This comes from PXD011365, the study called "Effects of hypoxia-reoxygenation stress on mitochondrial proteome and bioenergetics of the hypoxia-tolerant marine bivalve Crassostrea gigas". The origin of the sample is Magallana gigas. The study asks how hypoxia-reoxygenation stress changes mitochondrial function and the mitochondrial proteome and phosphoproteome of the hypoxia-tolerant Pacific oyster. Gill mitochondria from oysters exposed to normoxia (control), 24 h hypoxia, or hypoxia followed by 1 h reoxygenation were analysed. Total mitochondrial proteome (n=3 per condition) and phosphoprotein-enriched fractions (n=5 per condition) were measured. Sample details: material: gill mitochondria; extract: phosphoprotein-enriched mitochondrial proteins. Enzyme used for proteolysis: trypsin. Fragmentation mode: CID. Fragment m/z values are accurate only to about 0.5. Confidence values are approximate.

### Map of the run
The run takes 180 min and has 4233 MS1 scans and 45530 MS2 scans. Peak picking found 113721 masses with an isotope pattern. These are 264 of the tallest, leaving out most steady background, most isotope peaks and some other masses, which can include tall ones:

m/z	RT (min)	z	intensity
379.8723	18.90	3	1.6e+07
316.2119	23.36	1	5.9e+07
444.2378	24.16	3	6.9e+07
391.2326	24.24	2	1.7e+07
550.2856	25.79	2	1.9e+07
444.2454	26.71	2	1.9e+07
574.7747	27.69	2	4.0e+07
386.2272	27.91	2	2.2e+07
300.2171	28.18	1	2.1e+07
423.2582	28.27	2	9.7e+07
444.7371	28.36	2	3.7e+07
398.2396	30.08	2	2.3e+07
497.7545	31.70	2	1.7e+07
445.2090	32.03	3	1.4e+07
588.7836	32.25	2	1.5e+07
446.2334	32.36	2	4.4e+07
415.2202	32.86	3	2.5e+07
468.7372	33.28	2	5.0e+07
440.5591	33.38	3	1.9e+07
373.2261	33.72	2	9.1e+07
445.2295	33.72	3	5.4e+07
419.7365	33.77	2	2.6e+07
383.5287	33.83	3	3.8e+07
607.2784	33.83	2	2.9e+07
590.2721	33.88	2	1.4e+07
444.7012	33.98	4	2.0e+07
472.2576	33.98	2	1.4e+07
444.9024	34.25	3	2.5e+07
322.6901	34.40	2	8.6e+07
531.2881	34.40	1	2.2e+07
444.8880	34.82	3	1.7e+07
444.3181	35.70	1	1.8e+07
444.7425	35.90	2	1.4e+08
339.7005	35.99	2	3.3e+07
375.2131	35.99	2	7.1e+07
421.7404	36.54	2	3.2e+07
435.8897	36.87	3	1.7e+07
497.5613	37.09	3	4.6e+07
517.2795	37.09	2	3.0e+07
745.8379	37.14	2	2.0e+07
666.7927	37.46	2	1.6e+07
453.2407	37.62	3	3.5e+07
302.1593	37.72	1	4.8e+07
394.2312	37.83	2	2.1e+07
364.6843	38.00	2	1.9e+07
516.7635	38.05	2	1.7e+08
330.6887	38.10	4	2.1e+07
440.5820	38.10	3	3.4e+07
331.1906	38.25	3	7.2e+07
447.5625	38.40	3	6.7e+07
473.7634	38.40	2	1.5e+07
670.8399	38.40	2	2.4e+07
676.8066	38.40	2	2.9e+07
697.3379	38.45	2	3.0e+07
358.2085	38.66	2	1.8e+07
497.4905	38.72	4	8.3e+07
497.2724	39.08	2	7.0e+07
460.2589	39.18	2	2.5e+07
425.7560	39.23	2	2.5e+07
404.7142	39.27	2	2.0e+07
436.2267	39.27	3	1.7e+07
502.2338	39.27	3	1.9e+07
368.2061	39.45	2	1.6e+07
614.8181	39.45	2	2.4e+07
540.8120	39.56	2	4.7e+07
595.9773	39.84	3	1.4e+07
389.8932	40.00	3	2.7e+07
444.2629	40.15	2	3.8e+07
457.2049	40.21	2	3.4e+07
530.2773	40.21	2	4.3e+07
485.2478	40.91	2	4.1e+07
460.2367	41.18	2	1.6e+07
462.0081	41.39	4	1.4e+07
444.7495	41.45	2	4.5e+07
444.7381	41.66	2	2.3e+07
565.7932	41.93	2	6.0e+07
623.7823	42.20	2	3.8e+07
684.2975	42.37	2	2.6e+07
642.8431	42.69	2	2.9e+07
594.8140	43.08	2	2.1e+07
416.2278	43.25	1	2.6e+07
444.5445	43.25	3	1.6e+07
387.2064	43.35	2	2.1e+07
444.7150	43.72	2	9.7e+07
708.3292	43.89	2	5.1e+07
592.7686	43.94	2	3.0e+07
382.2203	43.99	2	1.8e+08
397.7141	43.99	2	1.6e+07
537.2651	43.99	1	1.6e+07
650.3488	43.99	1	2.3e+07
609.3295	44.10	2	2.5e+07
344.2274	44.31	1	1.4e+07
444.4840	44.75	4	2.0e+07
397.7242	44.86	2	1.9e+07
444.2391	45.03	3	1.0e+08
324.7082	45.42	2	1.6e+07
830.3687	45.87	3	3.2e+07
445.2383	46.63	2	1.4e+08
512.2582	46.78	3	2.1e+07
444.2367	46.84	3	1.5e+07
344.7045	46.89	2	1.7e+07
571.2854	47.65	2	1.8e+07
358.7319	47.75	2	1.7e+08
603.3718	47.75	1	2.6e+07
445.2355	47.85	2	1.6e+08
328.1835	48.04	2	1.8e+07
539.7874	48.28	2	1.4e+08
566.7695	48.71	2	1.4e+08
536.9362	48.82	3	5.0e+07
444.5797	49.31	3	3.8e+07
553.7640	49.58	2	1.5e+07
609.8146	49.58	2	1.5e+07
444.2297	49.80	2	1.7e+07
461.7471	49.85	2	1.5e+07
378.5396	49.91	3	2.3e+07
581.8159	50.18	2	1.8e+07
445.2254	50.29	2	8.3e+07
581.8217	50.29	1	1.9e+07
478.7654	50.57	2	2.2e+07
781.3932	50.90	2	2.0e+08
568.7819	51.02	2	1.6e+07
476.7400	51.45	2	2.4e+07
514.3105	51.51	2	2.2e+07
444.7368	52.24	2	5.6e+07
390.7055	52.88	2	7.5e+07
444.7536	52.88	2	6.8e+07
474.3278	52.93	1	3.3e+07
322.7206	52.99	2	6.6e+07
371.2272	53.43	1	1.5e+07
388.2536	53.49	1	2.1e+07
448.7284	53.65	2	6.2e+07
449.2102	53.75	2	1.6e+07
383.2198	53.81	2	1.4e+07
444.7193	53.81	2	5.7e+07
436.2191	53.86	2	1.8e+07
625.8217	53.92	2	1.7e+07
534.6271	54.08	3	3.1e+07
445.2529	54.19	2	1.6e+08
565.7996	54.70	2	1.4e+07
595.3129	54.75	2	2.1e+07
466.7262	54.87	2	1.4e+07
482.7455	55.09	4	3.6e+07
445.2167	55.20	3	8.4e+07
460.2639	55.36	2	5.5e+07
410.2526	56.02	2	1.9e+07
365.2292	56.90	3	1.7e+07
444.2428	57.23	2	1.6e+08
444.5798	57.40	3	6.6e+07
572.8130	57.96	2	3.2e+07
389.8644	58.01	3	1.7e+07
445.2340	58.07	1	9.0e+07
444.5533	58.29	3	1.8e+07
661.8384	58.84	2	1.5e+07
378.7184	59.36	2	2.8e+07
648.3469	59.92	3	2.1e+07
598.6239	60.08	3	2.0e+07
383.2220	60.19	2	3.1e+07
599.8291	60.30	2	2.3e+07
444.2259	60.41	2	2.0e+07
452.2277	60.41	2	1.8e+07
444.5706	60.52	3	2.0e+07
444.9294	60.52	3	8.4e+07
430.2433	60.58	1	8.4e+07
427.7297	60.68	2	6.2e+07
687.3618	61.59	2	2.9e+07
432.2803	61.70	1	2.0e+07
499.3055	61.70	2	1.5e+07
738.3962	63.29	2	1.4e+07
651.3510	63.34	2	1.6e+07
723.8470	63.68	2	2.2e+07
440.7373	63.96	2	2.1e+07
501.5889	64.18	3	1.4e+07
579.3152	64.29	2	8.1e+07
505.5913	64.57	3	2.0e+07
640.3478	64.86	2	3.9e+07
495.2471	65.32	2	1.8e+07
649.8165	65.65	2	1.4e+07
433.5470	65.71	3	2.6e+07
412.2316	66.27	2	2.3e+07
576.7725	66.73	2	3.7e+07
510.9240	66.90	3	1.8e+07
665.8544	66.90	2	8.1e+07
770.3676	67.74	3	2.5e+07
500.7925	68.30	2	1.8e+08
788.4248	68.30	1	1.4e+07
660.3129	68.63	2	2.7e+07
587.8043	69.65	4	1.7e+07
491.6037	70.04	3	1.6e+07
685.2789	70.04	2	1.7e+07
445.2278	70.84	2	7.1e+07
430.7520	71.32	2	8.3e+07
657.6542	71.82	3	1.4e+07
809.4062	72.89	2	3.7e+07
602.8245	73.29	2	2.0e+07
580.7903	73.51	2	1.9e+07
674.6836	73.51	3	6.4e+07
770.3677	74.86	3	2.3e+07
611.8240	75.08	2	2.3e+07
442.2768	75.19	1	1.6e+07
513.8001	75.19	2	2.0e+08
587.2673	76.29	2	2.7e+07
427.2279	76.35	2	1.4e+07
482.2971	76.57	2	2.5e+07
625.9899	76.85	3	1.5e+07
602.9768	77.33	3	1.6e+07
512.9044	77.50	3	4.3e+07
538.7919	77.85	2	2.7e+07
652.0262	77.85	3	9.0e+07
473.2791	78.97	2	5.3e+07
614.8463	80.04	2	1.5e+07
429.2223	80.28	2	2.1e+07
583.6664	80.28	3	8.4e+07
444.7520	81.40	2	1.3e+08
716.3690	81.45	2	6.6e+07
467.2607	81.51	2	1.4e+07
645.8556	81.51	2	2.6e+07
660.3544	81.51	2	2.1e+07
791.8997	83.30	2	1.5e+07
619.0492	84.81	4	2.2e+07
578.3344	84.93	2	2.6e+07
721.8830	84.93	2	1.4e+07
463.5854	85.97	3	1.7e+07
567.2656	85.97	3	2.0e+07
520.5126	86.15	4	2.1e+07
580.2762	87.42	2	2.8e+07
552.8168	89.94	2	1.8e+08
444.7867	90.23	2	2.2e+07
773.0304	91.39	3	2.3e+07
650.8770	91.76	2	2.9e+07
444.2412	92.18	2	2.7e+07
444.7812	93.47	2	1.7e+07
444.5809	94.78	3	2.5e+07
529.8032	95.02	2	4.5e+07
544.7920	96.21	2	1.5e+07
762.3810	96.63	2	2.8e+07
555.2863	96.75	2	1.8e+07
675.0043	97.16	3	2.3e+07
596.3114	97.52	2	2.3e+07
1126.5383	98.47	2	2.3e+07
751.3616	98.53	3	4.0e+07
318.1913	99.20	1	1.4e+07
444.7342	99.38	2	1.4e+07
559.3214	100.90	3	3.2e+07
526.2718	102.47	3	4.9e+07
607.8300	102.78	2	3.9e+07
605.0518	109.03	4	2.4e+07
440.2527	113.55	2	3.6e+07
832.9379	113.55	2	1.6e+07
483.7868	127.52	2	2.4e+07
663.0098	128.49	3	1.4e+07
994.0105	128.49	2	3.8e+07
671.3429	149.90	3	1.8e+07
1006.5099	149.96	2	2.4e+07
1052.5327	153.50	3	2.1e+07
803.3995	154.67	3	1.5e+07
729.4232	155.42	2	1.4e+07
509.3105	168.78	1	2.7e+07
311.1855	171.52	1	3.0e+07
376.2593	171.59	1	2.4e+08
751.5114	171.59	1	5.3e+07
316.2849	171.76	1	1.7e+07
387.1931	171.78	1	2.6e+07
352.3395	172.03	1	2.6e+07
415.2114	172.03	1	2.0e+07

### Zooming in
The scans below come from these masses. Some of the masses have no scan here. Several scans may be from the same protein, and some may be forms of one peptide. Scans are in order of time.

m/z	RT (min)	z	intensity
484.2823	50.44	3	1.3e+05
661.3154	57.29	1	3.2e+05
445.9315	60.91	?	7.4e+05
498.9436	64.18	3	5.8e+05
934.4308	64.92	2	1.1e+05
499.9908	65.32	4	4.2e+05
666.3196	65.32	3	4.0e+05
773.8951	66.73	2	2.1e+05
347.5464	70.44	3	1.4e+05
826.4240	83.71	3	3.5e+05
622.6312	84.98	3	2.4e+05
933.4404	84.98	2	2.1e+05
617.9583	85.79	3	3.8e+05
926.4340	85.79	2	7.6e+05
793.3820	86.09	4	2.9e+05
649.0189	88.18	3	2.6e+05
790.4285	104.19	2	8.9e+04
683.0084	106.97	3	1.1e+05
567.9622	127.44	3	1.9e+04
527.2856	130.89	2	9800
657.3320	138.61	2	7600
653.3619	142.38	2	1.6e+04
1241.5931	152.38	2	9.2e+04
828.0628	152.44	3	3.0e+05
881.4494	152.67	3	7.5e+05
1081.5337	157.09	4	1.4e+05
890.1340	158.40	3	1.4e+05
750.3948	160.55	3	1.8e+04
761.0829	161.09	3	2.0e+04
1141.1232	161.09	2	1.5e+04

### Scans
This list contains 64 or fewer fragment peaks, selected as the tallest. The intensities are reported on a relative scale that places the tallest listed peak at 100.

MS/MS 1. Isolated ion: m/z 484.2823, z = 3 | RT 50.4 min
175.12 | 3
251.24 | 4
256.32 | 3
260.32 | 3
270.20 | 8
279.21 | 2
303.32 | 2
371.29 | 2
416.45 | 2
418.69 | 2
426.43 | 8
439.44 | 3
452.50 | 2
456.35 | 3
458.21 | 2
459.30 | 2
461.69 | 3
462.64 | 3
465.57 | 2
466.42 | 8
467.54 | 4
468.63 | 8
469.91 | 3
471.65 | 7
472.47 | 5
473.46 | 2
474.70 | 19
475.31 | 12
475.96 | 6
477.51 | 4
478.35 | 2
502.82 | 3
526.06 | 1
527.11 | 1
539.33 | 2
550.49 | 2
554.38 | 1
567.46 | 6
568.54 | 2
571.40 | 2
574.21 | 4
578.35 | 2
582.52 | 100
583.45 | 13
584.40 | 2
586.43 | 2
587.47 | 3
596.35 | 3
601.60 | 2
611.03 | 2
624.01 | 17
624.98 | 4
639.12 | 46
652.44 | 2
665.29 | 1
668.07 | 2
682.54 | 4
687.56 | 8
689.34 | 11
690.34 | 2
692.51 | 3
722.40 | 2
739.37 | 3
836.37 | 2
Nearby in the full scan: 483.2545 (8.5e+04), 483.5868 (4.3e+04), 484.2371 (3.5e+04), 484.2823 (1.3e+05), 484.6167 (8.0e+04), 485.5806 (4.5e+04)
Candidates:
#1 (+42.01)-MGIGPAVAIPELLK, toss-up, 40%
From: 3-ketoacyl-CoA thiolase B, peroxisomal (A0A8W8MCJ4, Magallana gigas), if the peptide is right
Explained peaks:
y2	260.32
b10²⁺	475.31
y9²⁺	477.51
y12²⁺	611.03
y13²⁺	639.12
b8	739.37

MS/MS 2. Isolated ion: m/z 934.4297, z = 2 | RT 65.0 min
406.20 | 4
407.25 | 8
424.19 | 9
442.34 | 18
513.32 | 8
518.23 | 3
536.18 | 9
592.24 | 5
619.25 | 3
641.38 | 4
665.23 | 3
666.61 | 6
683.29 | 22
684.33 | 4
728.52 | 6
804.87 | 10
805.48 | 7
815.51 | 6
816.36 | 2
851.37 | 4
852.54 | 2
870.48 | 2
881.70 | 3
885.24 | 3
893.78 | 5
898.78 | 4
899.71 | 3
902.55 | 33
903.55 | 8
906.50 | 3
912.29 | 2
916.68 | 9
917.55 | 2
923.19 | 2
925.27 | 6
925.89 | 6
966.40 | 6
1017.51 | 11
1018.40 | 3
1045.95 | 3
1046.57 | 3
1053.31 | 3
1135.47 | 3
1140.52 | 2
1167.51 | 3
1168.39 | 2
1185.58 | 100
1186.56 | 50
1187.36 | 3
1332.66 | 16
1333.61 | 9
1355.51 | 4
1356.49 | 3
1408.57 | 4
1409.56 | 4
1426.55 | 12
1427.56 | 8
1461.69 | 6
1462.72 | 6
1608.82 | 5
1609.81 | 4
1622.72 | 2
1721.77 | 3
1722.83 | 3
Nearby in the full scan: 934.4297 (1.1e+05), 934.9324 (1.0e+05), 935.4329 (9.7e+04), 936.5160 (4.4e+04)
Candidates:
#1 C(+57.02)VFEM(+15.99)PADSSSQAPVVK, near certain, 99%
From: MSP domain-containing protein (A0A8W8KJT0, Magallana gigas)
Explained peaks:
b3	407.25
y4-H2O	424.19
y4	442.34
y5	513.32
b4-H2O	518.23
b4	536.18
y6	641.38
b5-H2O	665.23
b5	683.29
b5+i	684.33
y7	728.52
y15²⁺	804.87
y8	815.51
y8+i	816.36
b7	851.37
b7+i	852.54
y9	902.55
y9+i	903.55
b8	966.40
y10	1017.51
y10+i	1018.40
b9	1053.31
b10	1140.52
y12	1185.58
y12+i	1186.56
y13	1332.66
y13+i	1333.61
b12	1355.51
b12+i	1356.49
b13-H2O	1408.57
b13	1426.55
b13+i	1427.56
y14	1461.69
y14+i	1462.72
y15	1608.82
y15+i	1609.81
b15	1622.72
b16	1721.77
b16+i	1722.83

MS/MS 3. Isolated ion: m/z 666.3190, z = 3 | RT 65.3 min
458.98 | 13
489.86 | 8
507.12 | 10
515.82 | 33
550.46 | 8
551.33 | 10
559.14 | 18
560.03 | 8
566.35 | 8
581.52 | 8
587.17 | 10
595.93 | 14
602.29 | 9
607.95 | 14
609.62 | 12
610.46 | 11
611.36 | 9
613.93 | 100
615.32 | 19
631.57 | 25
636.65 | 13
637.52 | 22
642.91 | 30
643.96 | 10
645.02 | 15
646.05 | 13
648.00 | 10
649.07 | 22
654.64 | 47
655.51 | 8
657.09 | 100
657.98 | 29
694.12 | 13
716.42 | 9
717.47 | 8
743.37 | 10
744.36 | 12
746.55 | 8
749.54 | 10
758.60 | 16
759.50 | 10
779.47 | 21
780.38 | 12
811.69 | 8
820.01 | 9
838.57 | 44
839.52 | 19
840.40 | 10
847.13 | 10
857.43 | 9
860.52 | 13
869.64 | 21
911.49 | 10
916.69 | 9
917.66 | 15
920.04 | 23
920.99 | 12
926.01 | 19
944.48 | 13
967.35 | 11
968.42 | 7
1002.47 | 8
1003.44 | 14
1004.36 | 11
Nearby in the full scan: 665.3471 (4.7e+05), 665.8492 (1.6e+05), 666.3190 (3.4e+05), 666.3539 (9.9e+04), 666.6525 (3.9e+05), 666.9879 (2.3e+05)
Candidates:
#1 ASYC(+57.02)ELKDNHDGTFVLK, near certain, 99%
From: Filamin-B (A0A8W8IRX2, Magallana gigas)
Explained peaks:
y8²⁺	458.98
y9²⁺	515.82
y15³⁺	613.93
y11²⁺	637.52
y12²⁺	694.12
b13²⁺	746.55
y13²⁺	758.60
y7	779.47
y7+i	780.38
b14²⁺	820.01
y14²⁺	838.57
b15²⁺	869.64
y15²⁺	920.04
b16²⁺	926.01
b8	967.35
b8+i	968.42

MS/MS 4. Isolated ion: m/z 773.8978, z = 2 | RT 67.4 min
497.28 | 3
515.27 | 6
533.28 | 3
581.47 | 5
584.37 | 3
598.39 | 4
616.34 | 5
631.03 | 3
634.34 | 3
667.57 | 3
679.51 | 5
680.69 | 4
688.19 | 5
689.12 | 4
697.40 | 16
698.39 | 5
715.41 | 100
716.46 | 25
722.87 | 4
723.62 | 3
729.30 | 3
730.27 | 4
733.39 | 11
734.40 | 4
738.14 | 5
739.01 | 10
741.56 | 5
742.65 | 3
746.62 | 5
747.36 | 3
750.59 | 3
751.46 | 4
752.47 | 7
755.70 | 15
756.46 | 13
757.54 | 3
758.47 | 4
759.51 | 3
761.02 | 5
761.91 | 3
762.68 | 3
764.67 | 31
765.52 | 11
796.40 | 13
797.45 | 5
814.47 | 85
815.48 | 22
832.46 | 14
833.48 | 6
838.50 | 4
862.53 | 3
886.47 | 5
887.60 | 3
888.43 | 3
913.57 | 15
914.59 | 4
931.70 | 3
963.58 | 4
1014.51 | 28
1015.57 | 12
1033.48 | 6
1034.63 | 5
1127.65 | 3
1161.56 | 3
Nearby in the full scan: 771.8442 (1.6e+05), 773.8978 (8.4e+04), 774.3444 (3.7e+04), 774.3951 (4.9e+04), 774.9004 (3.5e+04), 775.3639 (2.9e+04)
Candidates:
#1 C(+57.02)ASTLTVVPSGGEIR, very likely, 90%
From: P/Homo B domain-containing protein (A0A8W8J7F3, Magallana gigas)
Explained peaks:
b5-H2O	515.27
b5	533.28
b6-H2O	616.34
b6	634.34
y7-H2O	697.40
y7	715.41
y7+i	716.46
b7	733.39
b7+i	734.40
prec-H2O²⁺	764.67
y8-H2O	796.40
y8	814.47
y8+i	815.48
b8	832.46
b8+i	833.48
y9	913.57
y9+i	914.59
y10	1014.51
y10+i	1015.57
y11	1127.65

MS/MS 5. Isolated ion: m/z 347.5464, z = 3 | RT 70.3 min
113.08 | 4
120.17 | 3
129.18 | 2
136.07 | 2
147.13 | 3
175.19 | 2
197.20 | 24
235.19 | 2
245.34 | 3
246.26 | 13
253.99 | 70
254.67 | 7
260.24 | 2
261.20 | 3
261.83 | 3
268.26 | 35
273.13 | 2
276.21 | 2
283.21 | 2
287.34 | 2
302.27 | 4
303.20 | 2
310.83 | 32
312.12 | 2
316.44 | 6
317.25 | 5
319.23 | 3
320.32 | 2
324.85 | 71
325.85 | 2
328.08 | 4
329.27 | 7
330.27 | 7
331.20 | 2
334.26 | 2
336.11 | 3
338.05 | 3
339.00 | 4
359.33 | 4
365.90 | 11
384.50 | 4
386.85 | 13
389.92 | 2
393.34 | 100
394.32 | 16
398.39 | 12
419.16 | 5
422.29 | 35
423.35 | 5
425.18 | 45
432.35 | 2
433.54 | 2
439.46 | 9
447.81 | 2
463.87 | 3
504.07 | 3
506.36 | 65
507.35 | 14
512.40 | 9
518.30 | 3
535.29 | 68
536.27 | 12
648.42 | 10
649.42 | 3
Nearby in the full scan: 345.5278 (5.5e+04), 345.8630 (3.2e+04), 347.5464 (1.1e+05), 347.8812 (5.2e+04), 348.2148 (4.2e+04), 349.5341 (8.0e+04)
Candidates:
#1 YRKSLVFK, near certain, 98%
From: Elongation of very long chain fatty acids protein (A0A8W8NFD2, Magallana gigas)
Explained peaks:
Imm-F	120.17
y1	147.13
y3²⁺	197.20
y4²⁺	253.99
b4²⁺	268.26
b2-H2O	302.27
b5²⁺	324.85
y3	393.34
y3+i	394.32
y7²⁺	439.46
y4	506.36
y4+i	507.35
b4	535.29
b4+i	536.27
b5	648.42
b5+i	649.42

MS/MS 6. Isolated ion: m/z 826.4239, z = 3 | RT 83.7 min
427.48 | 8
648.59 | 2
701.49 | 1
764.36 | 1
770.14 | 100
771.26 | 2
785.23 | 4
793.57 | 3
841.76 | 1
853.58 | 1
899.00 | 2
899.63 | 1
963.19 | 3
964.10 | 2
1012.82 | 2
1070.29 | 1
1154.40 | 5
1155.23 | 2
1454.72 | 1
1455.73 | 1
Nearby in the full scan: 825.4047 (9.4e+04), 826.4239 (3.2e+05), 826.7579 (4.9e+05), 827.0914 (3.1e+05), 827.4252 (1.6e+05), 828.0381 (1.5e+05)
Candidates:
#1 VAPADVQDIC(+71.04)VGNVGDPRPAVSAR, toss-up, 40%
From: 3-ketoacyl-CoA thiolase B, peroxisomal (A0A8W8MCJ4, Magallana gigas), if the peptide is right
Explained peaks:
y8²⁺	427.48
y22³⁺	770.14
y15²⁺	785.23
y23³⁺	793.57
y18²⁺	963.19
y22²⁺	1154.40

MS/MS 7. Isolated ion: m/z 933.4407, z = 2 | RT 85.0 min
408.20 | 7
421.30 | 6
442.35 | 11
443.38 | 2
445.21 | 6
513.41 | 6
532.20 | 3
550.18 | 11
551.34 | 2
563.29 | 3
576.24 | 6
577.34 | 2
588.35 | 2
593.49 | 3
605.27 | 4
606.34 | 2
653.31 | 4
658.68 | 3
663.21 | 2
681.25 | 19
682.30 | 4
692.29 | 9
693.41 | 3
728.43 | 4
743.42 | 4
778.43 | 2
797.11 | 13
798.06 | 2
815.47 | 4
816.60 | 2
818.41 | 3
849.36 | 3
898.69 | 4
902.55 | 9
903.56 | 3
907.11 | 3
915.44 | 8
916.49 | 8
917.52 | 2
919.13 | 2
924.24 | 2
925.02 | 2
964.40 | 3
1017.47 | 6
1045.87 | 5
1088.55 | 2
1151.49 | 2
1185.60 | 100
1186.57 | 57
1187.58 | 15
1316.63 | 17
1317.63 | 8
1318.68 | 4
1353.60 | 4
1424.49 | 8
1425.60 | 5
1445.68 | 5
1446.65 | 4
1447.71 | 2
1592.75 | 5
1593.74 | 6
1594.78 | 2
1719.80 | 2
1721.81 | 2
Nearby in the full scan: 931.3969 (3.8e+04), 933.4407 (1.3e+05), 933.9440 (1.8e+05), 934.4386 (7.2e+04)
Against scan 2, the neutral mass is about 1.98 Da lighter. Shared peaks include scan 2's y4, y5, y7, y8, y9, y10 and y12.
Candidates:
#1 C(+71.04)VFEMPADSSSQAPVVK, likely, 75%
From: MSP domain-containing protein (A0A8W8KJT0, Magallana gigas), if the peptide is right
Explained peaks:
y8²⁺	408.20
b3	421.30
y4	442.35
y4+i	443.38
y5	513.41
b4-H2O	532.20
b4	550.18
b4+i	551.34
y12²⁺	593.49
a5	653.31
b5-H2O	663.21
b5	681.25
b5+i	682.30
y7	728.43
y15²⁺	797.11
y8	815.47
y8+i	816.60
b7	849.36
y9	902.55
y9+i	903.56
b8	964.40
y10	1017.47
y11	1088.55
y12	1185.60
y12+i	1186.57
y13	1316.63
y13+i	1317.63
b12	1353.60
b13	1424.49
b13+i	1425.60
y14	1445.68
y14+i	1446.65
y15	1592.75
y15+i	1593.74
b16	1719.80

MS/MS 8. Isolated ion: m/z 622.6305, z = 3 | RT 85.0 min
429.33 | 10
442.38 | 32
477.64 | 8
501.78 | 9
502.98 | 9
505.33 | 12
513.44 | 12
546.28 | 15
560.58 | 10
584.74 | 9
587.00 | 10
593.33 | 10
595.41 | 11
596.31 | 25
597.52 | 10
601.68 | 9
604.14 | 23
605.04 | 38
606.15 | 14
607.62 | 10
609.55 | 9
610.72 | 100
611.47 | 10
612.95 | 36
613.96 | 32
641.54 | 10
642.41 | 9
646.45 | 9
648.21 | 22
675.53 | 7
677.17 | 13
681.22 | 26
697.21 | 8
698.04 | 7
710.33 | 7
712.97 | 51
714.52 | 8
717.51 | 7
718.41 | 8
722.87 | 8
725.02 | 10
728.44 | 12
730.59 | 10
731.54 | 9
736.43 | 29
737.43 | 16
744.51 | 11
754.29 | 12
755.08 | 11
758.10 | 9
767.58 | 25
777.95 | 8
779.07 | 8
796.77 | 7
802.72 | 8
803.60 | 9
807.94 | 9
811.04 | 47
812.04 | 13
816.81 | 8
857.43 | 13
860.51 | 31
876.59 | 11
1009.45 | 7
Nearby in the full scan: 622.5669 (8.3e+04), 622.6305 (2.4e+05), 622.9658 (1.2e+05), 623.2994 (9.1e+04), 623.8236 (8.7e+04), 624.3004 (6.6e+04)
Candidates:
#1 C(+57.02)VFE(+14.02)MPADSSSQAPVVK, long shot, 35%
From: MSP domain-containing protein (A0A8W8KJT0, Magallana gigas), if the peptide is right
Explained peaks:
y4	442.38
y5	513.44
y12²⁺	593.33
y6	641.54
b5	681.22
y7-H2O	710.33
b13²⁺	712.97
y7	728.44
y14²⁺	730.59
b15²⁺	811.04
b16²⁺	860.51

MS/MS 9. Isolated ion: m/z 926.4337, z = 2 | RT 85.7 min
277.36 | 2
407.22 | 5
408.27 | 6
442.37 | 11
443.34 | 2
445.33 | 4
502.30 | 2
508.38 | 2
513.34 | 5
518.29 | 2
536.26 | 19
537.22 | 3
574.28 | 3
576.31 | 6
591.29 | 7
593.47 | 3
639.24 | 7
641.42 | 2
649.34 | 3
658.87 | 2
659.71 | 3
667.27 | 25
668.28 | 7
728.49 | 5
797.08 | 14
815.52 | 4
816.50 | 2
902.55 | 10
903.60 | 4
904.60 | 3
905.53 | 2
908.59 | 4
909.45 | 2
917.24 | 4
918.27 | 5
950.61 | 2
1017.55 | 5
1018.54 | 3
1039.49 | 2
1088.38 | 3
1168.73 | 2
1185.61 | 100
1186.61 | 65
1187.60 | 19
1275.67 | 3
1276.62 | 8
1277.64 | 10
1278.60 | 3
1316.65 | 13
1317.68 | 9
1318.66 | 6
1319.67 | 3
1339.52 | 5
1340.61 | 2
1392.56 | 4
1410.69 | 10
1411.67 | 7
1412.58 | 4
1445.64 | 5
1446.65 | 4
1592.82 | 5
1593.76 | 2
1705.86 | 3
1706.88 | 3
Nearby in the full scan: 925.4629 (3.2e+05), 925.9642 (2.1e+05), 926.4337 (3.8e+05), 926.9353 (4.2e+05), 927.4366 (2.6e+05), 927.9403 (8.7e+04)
Relative to scan 2, the neutral mass is about 15.99 Da lighter. Recurring here: scan 2's y4, y5, y6, y7, y8, y9, y10 and y12. Moved by the same mass: scan 2's b5 to 667.27, b12 to 1339.52, b13 to 1410.69, b16 to 1705.86, y13 to 1316.65.
Candidates:
#1 C(+57.02)VFEMPADSSSQAPVVK, near certain, 99%
From: MSP domain-containing protein (A0A8W8KJT0, Magallana gigas)
Explained peaks:
b3	407.22
y8²⁺	408.27
y4	442.37
y4+i	443.34
y5	513.34
b4-H2O	518.29
b4	536.26
b4+i	537.22
y12²⁺	593.47
a5	639.24
y6	641.42
b5-H2O	649.34
y13²⁺	658.87
b5	667.27
b5+i	668.28
y7	728.49
y15²⁺	797.08
y8	815.52
y8+i	816.50
y9	902.55
y9+i	903.60
y10	1017.55
y10+i	1018.54
y12	1185.61
y12+i	1186.61
y13	1316.65
y13+i	1317.68
b12	1339.52
b12+i	1340.61
b13-H2O	1392.56
b13	1410.69
b13+i	1411.67
y14	1445.64
y14+i	1446.65
y15	1592.82
y15+i	1593.76
b16	1705.86
b16+i	1706.88

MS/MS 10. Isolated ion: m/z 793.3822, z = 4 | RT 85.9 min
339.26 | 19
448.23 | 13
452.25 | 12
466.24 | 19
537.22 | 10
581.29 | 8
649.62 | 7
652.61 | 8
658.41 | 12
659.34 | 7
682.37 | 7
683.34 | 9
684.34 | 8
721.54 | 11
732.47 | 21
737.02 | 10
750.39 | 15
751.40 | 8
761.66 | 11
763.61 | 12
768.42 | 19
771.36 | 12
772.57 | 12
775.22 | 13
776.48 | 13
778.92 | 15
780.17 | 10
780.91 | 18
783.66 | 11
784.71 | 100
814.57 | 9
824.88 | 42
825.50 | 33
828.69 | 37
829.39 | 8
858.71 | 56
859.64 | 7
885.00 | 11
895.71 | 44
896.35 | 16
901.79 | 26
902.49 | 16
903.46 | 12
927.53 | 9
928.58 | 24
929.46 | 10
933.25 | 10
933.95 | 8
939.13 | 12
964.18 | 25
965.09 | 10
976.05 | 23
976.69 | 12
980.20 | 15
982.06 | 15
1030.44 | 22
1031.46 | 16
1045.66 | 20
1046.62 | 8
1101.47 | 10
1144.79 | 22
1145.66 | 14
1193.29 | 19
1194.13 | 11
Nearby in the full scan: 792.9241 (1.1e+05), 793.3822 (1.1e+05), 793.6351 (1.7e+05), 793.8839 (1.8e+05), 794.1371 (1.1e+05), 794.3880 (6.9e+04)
Candidates:
#1 QVQLETSPPTYASIVDSESGKKDEDYQR, near certain, 99%
From: MSP domain-containing protein (A0A8W8KJT0, Magallana gigas)
Explained peaks:
y3	466.24
b6-NH3	682.37
y13²⁺	778.92
y22³⁺	824.88
y6	825.50
y14²⁺	828.69
y23³⁺	858.71
y15²⁺	885.00
y16²⁺	928.58
b9	980.20
y18²⁺ or b20²⁺	1045.66
y20²⁺	1144.79
y21²⁺	1193.29

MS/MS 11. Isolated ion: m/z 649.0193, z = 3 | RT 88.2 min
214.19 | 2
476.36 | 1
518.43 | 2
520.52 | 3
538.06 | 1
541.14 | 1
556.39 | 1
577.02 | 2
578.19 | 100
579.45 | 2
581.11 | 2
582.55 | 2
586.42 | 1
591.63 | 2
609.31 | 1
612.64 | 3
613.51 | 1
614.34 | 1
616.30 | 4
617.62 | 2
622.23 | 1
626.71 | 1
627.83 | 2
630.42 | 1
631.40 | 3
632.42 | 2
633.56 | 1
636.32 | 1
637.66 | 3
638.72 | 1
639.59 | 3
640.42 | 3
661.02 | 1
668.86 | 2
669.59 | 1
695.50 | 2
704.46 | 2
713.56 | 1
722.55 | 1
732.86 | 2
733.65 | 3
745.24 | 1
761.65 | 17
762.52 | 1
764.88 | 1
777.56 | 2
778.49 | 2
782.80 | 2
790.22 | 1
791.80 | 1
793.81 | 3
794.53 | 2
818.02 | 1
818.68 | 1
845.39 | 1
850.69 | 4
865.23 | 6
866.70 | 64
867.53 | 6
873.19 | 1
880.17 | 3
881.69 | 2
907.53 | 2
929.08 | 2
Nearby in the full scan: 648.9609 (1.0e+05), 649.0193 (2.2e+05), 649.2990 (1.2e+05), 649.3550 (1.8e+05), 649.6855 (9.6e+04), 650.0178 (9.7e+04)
Candidates:
#1 VNPLGGAIALGHPLGC(+71.04)TGAR, likely, 65%
From: 3-ketoacyl-CoA thiolase B, peroxisomal (A0A8W8MCJ4, Magallana gigas), if the peptide is right
Explained peaks:
y11²⁺	577.02
y5	578.19
y12²⁺	612.64
y15²⁺	732.86
y16²⁺	761.65
b18²⁺	850.69
y18²⁺	866.70

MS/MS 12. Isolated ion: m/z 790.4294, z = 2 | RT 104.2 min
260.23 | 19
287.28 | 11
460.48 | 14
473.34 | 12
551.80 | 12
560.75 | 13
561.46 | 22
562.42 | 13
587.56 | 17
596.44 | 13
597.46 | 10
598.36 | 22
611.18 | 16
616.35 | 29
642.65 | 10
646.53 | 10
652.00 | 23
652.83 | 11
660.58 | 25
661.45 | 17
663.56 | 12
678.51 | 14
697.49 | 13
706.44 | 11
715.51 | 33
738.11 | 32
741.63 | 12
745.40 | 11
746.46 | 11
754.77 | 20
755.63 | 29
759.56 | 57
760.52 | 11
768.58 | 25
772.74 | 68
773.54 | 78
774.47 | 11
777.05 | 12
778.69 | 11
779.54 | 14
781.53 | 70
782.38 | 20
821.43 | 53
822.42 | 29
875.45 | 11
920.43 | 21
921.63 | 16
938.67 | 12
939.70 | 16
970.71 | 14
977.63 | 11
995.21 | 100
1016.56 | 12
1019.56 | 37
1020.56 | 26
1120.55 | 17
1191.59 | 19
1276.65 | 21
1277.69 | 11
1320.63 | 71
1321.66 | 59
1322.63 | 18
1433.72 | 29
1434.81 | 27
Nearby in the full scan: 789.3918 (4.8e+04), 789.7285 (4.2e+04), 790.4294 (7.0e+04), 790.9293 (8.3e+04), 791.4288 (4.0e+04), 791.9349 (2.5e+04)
Candidates:
#1 FRGPFTDVVTAELK, near certain, 99%
From: MSP domain-containing protein (A0A8W8KJT0, Magallana gigas)
Explained peaks:
y2	260.23
b2-NH3	287.28
y4	460.48
y5	561.46
y6	660.58
a6	678.51
b6	706.44
y7	759.56
y7+i	760.52
prec-H2O²⁺	781.53
b7	821.43
b7+i	822.42
b8	920.43
b9	1019.56
b9+i	1020.56
b10	1120.55
b11	1191.59
y12	1276.65
y12+i	1277.69
b12	1320.63
b12+i	1321.66
b13	1433.72
b13+i	1434.81

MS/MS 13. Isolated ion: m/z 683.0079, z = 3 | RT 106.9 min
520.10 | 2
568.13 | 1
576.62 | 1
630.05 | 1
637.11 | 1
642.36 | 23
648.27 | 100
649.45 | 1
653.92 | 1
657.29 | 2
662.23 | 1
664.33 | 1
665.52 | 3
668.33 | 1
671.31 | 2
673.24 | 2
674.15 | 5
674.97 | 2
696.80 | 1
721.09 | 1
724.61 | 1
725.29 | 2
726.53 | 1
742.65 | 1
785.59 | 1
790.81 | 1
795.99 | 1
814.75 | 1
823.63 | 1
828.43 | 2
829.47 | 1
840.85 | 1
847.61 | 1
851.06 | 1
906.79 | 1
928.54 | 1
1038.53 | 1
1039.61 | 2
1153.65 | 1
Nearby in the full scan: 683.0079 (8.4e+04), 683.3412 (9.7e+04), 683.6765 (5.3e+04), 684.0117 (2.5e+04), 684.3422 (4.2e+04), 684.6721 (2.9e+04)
Candidates: unknown

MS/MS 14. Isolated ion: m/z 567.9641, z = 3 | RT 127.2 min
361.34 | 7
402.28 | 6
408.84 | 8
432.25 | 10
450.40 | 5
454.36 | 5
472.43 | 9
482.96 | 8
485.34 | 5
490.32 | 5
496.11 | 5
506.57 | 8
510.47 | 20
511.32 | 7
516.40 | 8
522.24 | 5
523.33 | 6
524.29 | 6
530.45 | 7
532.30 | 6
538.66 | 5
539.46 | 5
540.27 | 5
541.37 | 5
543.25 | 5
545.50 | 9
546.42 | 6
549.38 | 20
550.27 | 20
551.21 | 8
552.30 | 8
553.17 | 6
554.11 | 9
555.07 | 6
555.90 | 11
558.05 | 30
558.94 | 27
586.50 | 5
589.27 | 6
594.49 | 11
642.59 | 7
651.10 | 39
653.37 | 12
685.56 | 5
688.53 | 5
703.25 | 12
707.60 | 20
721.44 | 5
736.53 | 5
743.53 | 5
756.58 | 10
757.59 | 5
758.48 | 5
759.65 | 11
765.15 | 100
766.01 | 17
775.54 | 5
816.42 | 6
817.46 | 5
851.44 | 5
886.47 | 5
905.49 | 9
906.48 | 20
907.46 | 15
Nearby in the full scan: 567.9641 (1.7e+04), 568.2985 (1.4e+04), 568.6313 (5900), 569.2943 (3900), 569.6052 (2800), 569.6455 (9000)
Candidates:
#1 (+42.01)-MDIIKDKYYELTK, near certain, 99%
From: Elongation of very long chain fatty acids protein (A0A8W8NFD2, Magallana gigas)
Explained peaks:
y3	361.34
b3	402.28
y6²⁺	408.84
y4	490.32
y12³⁺	510.47
b8-H2O²⁺	516.40
y8²⁺	530.45
y9²⁺	594.49
y10²⁺	651.10
y5	653.37
y11²⁺	707.60
y12²⁺	765.15
y6	816.42
b7	886.47

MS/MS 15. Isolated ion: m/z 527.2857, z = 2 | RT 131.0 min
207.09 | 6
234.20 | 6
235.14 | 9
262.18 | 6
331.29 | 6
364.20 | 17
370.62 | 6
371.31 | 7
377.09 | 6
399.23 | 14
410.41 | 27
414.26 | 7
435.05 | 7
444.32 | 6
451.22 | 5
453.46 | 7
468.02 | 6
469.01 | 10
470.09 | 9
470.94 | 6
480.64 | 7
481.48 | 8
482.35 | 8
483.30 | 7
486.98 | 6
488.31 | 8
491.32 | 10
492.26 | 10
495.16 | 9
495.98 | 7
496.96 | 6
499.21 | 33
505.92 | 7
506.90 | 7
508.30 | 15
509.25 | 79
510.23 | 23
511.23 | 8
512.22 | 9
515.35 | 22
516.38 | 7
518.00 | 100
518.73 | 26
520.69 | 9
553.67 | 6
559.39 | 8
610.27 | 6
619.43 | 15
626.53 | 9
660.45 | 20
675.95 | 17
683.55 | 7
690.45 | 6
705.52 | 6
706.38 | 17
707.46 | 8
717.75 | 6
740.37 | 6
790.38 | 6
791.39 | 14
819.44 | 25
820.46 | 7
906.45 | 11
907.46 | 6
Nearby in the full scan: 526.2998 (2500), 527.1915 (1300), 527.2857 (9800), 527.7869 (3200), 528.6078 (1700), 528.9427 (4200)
Candidates:
#1 FSLM(+15.99)DLLAK, near certain, 99%
From: non-specific serine/threonine protein kinase (CGI_10007692, K1P7T4, Magallana gigas)
Explained peaks:
a2	207.09
b2	235.14
y3	331.29
y7²⁺	410.41
y4	444.32
b4	495.16
prec-H2O²⁺	518.00
y5	559.39
b5	610.27
y6	706.38
y6+i	707.46
y7	819.44
y7+i	820.46
y8	906.45
b8	907.46

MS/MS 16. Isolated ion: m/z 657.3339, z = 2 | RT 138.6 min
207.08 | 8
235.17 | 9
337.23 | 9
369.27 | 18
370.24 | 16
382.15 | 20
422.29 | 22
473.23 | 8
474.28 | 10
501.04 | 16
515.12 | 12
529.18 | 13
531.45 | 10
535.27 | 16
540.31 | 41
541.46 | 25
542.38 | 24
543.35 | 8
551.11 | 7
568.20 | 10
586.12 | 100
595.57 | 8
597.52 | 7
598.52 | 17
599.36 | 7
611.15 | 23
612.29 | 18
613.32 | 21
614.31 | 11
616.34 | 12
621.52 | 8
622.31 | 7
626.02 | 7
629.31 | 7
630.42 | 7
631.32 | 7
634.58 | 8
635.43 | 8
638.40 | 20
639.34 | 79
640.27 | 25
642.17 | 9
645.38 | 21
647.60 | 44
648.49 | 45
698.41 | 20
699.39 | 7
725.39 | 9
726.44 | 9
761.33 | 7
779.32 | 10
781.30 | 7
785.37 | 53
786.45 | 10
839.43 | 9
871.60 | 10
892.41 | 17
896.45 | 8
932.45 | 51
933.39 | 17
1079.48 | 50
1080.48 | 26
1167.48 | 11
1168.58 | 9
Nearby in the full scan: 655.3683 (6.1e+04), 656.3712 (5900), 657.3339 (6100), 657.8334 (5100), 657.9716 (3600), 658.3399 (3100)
Candidates:
#1 AYFFSYIFQK, near certain, 99%
From: GPR158/179 extracellular domain-containing protein (CGI_10023194, K1QCR0, Magallana gigas)
Explained peaks:
a2	207.08
b2	235.17
b3	382.15
y3	422.29
b4	529.18
y4	535.27
y8²⁺	540.31
b5	616.34
prec-H2O²⁺	648.49
y5	698.41
y5+i	699.39
b6-H2O	761.33
b6	779.32
y6	785.37
y6+i	786.45
b7	892.41
y7	932.45
y7+i	933.39
y8	1079.48
y8+i	1080.48
b9	1167.48
b9+i	1168.58

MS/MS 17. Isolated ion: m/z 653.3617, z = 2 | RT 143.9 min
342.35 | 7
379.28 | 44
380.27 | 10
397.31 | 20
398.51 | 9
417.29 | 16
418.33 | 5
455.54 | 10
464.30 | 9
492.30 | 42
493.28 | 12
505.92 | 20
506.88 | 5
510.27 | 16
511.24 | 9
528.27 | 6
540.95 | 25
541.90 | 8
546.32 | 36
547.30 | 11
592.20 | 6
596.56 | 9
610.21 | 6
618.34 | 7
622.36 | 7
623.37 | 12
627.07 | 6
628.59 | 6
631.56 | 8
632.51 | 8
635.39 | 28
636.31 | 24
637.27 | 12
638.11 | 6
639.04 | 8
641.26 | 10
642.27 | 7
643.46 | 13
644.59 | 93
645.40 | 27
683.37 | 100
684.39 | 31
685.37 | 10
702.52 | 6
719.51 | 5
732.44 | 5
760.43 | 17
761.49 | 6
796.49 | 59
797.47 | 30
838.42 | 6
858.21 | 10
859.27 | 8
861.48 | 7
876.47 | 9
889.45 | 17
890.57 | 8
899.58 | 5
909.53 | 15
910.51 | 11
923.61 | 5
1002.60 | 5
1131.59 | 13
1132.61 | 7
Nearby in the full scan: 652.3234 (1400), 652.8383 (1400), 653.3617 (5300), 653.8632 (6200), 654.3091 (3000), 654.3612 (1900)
Candidates:
#1 (-17.03)-QIATLLHELER, near certain, 99%
From: 3-ketoacyl-CoA thiolase B, peroxisomal (A0A8W8MCJ4, Magallana gigas)
Explained peaks:
y5²⁺	342.35
b4-H2O	379.28
b4	397.31
y3	417.29
y3+i	418.33
y7²⁺	455.54
b5-H2O	492.30
y8²⁺	505.92
b5	510.27
y4-H2O	528.27
y4	546.32
y4+i	547.30
b6	623.37
prec-H2O²⁺	644.59
y5	683.37
y5+i	684.39
a7	732.44
b7	760.43
b7+i	761.49
y6	796.49
y6+i	797.47
a8	861.48
b8	889.45
b8+i	890.57
y7	909.53
b9	1002.60
b10	1131.59
b10+i	1132.61

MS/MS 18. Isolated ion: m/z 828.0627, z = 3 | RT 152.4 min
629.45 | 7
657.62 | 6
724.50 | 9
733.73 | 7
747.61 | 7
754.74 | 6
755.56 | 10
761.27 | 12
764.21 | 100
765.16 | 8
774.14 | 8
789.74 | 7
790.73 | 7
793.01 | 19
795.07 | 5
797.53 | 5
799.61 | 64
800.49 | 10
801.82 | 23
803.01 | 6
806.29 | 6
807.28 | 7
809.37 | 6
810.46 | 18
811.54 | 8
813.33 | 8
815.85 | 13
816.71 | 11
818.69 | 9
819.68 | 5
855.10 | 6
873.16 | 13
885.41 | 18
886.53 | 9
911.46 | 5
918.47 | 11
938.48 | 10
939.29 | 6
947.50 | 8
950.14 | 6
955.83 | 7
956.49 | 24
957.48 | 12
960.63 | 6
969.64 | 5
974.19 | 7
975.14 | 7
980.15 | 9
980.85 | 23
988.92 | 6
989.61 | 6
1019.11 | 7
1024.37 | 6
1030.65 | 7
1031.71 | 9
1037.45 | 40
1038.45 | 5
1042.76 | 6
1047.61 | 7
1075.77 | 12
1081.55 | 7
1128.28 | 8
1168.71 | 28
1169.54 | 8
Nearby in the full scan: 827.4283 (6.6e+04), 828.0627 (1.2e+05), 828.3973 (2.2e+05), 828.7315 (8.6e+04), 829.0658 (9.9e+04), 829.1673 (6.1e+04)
Candidates:
#1 FMVQTMFAPDGPIESQEQLWK, very likely, 90%
From: MSP domain-containing protein (A0A8W8KJT0, Magallana gigas)
Explained peaks:
y10²⁺	629.45
y13²⁺	764.21
y14²⁺	799.61
y15²⁺	873.16
b7	885.41
b7+i	886.53
y7	918.47
y16²⁺ or b8-H2O	938.48
b8	956.49
b8+i	957.48
y17-H2O²⁺	980.15
y8	1047.61
b19²⁺	1075.77

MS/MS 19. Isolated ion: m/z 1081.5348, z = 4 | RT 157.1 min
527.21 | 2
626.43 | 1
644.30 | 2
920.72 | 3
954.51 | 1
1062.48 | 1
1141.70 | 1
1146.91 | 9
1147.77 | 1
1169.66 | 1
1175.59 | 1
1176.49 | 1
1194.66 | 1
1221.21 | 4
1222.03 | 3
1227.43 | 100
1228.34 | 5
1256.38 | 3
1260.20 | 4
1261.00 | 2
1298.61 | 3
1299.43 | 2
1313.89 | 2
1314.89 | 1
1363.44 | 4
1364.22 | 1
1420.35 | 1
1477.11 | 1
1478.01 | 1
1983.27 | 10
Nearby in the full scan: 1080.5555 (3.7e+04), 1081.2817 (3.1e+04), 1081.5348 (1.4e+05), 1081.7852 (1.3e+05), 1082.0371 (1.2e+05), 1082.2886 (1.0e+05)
Candidates:
#1 WSGVDVPGSPFQINIVDTQQELEQVLHDASFAQSSVTHR at M+1, likely, 80%
From: Filamin-B (A0A8W8IRX2, Magallana gigas), if the peptide is right
Explained peaks:
b6	644.30
y30³⁺	1146.91
y33³⁺	1227.43
y22²⁺	1256.38
y34³⁺	1260.20
y35³⁺	1298.61
y24²⁺	1363.44

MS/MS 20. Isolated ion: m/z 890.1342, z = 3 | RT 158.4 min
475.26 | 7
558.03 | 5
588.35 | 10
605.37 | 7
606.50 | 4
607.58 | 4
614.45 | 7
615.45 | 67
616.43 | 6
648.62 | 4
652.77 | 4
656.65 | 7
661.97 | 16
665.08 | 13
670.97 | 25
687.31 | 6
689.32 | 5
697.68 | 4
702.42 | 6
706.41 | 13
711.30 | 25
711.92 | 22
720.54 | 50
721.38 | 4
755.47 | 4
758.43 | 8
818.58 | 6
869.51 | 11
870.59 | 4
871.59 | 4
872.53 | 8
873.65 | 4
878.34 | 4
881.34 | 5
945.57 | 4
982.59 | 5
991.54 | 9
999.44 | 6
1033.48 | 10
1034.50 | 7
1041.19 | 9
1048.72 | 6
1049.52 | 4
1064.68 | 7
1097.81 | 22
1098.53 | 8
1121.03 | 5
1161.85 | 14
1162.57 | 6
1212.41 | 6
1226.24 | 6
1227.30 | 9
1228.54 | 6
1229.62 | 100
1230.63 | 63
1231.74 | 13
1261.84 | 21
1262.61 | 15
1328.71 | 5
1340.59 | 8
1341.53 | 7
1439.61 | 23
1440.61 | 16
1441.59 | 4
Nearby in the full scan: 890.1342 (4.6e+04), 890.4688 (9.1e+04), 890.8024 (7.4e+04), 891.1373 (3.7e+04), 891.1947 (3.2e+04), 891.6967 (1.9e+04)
Candidates:
#1 GSFKDTFTDDLLVPVFQAVLQEAK, near certain, 99%
From: 3-ketoacyl-CoA thiolase B, peroxisomal (A0A8W8MCJ4, Magallana gigas)
Explained peaks:
y4	475.26
y5	588.35
y11²⁺	615.45
b12-H2O²⁺	661.97
y12²⁺	665.08
b12²⁺	670.97
y6	687.31
b13-H2O²⁺	711.30
b13²⁺	720.54
y7	758.43
b15²⁺	818.58
b18²⁺	991.54
b9	999.44
y9	1033.48
y9+i	1034.50
b19²⁺	1041.19
b20²⁺	1097.81
b21²⁺	1161.85
b22²⁺	1226.24
y11	1229.62
y11+i	1230.63
b23²⁺	1261.84
y12	1328.71
b12	1340.59
b12+i	1341.53
b13	1439.61
b13+i	1440.61

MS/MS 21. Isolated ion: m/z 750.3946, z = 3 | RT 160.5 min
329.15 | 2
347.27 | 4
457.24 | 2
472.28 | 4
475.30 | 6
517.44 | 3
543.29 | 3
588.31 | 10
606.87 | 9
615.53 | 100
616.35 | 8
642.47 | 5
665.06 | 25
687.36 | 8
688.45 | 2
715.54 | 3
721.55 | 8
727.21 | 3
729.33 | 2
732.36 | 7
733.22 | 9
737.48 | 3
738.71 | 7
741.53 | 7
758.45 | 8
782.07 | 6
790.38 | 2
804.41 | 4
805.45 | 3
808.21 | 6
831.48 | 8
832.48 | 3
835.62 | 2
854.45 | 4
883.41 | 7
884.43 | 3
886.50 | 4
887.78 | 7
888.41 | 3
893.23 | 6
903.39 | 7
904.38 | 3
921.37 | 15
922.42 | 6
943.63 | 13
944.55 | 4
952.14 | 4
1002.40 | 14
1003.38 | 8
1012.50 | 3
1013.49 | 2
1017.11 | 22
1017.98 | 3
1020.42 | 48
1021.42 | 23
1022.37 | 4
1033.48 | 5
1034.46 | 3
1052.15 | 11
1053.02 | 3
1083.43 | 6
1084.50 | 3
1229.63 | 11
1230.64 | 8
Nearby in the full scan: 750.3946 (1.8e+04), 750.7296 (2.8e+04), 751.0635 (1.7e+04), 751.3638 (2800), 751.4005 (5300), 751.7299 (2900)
Relative to scan 20, this peptide measures about 419.22 Da lighter. The peaks in common include scan 20's y4, y5, y6, y7, y9, y11, y11²⁺ and y12²⁺. Moved by the same mass, divided by the ion's charge: scan 20's b12 to 921.37 (b8 here), b13 to 1020.42 (b9 here), b19²⁺ to 831.48 (b15²⁺ here), b23²⁺ to 1052.15 (b19²⁺ here).
Candidates:
#1 DTFTDDLLVPVFQAVLQEAK, near certain, 99%
From: 3-ketoacyl-CoA thiolase B, peroxisomal (A0A8W8MCJ4, Magallana gigas)
Explained peaks:
y3-H2O	329.15
y3	347.27
y4-H2O	457.24
y4	475.30
y5	588.31
y11²⁺	615.53
y12²⁺	665.06
y6	687.36
y6+i	688.45
y13²⁺	721.55
y7	758.45
b7-H2O	790.38
b7	808.21
b15²⁺	831.48
y15²⁺	835.62
y8	886.50
b8-H2O	903.39
b8-H2O+i	904.38
b8	921.37
b8+i	922.42
y17²⁺	943.63
b9-H2O	1002.40
b9-H2O+i	1003.38
y18²⁺	1017.11
b9	1020.42
b9+i	1021.42
y9	1033.48
y9+i	1034.46
b19²⁺	1052.15
y11	1229.63
y11+i	1230.64

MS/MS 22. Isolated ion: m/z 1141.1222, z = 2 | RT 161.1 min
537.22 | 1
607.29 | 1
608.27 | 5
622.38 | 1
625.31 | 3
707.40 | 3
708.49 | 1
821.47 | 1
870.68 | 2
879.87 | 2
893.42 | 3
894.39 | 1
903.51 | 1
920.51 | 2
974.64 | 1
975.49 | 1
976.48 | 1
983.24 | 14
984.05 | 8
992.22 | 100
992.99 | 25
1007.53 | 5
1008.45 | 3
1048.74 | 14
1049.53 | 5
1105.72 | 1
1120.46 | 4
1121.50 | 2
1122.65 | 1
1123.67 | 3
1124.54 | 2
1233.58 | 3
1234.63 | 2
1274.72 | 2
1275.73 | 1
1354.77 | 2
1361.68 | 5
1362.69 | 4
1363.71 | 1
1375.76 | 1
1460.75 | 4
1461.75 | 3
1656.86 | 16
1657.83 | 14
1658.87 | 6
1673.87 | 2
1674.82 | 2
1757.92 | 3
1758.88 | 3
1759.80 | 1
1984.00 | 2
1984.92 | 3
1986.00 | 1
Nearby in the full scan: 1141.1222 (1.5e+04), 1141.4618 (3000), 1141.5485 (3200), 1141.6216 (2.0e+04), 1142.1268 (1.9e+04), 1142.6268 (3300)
Candidates:
#1 GQIPQTPVVQLLNWVANEFK, near certain, 99%
From: NADH dehydrogenase (Ubiquinone) complex I, assembly factor 6 (A0A8W8KC76, Magallana gigas)
Explained peaks:
y4	537.22
b6-H2O	607.29
b6	625.31
y6	707.40
y6+i	708.49
y7	893.42
y7+i	894.39
b9-NH3	903.51
b9	920.51
y17-H2O²⁺	983.24
y17²⁺	992.22
y8	1007.53
y8+i	1008.45
y18²⁺	1048.74
y9	1120.46
y9+i	1121.50
y10	1233.58
y10+i	1234.63
b12	1274.72
b12+i	1275.73
y11	1361.68
y11+i	1362.69
y12	1460.75
y12+i	1461.75
y14	1656.86
y14+i	1657.83
b15	1673.87
b15+i	1674.82
y15	1757.92
y15+i	1758.88

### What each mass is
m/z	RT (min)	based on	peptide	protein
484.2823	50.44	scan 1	(+42.01)-MGIGPAVAIPELLK (only a guess)	3-ketoacyl-CoA thiolase B, peroxisomal (A0A8W8MCJ4), if the peptide is right
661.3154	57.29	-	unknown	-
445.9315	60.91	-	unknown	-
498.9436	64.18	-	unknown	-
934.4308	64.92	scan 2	C(+57.02)VFEM(+15.99)PADSSSQAPVVK	MSP domain-containing protein (A0A8W8KJT0)
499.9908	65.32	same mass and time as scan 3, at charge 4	ASYC(+57.02)ELKDNHDGTFVLK	Filamin-B (A0A8W8IRX2)
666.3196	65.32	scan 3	ASYC(+57.02)ELKDNHDGTFVLK	Filamin-B (A0A8W8IRX2)
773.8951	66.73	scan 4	C(+57.02)ASTLTVVPSGGEIR	P/Homo B domain-containing protein (A0A8W8J7F3)
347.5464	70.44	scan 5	YRKSLVFK	Elongation of very long chain fatty acids protein (A0A8W8NFD2)
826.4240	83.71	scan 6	VAPADVQDIC(+71.04)VGNVGDPRPAVSAR (only a guess)	3-ketoacyl-CoA thiolase B, peroxisomal (A0A8W8MCJ4), if the peptide is right
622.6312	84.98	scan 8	C(+57.02)VFE(+14.02)MPADSSSQAPVVK (only a guess)	MSP domain-containing protein (A0A8W8KJT0), if the peptide is right
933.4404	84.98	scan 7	C(+71.04)VFEMPADSSSQAPVVK (uncertain)	MSP domain-containing protein (A0A8W8KJT0), if the peptide is right
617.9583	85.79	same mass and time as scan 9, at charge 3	C(+57.02)VFEMPADSSSQAPVVK	MSP domain-containing protein (A0A8W8KJT0)
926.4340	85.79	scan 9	C(+57.02)VFEMPADSSSQAPVVK	MSP domain-containing protein (A0A8W8KJT0)
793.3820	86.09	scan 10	QVQLETSPPTYASIVDSESGKKDEDYQR	MSP domain-containing protein (A0A8W8KJT0)
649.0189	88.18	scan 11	VNPLGGAIALGHPLGC(+71.04)TGAR (uncertain)	3-ketoacyl-CoA thiolase B, peroxisomal (A0A8W8MCJ4), if the peptide is right
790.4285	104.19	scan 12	FRGPFTDVVTAELK	MSP domain-containing protein (A0A8W8KJT0)
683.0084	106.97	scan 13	unknown	-
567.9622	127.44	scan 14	(+42.01)-MDIIKDKYYELTK	Elongation of very long chain fatty acids protein (A0A8W8NFD2)
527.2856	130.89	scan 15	FSLM(+15.99)DLLAK	non-specific serine/threonine protein kinase (K1P7T4)
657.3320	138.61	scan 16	AYFFSYIFQK	GPR158/179 extracellular domain-containing protein (K1QCR0)
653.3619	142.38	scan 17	(-17.03)-QIATLLHELER	3-ketoacyl-CoA thiolase B, peroxisomal (A0A8W8MCJ4)
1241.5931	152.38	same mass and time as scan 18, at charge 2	FMVQTMFAPDGPIESQEQLWK	MSP domain-containing protein (A0A8W8KJT0)
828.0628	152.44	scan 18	FMVQTMFAPDGPIESQEQLWK	MSP domain-containing protein (A0A8W8KJT0)
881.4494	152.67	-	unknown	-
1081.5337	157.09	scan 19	WSGVDVPGSPFQINIVDTQQELEQVLHDASFAQSSVTHR at M+1 (uncertain)	Filamin-B (A0A8W8IRX2), if the peptide is right
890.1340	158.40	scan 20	GSFKDTFTDDLLVPVFQAVLQEAK	3-ketoacyl-CoA thiolase B, peroxisomal (A0A8W8MCJ4)
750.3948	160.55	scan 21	DTFTDDLLVPVFQAVLQEAK	3-ketoacyl-CoA thiolase B, peroxisomal (A0A8W8MCJ4)
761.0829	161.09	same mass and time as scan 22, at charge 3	GQIPQTPVVQLLNWVANEFK	NADH dehydrogenase (Ubiquinone) complex I, assembly factor 6 (A0A8W8KC76)
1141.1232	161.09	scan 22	GQIPQTPVVQLLNWVANEFK	NADH dehydrogenase (Ubiquinone) complex I, assembly factor 6 (A0A8W8KC76)

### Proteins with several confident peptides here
- Scans 2, 9, 10, 12 and 18: 4 peptides of MSP domain-containing protein (A0A8W8KJT0, Magallana gigas). These scans cover residues 18-31, 88-108, 122-138 and 154-181 of its 253 residues. Scans 7 and 8 may belong here too.
- Scans 5 and 14: 2 peptides of Elongation of very long chain fatty acids protein (A0A8W8NFD2, Magallana gigas). These scans cover residues 1-13 and 267-274 of its 340 residues.
- Scans 17, 20 and 21: 3 peptides of 3-ketoacyl-CoA thiolase B, peroxisomal (A0A8W8MCJ4, Magallana gigas). These scans cover residues 56-79 and 387-397 of its 426 residues. Scans 1, 6 and 11 may belong here too.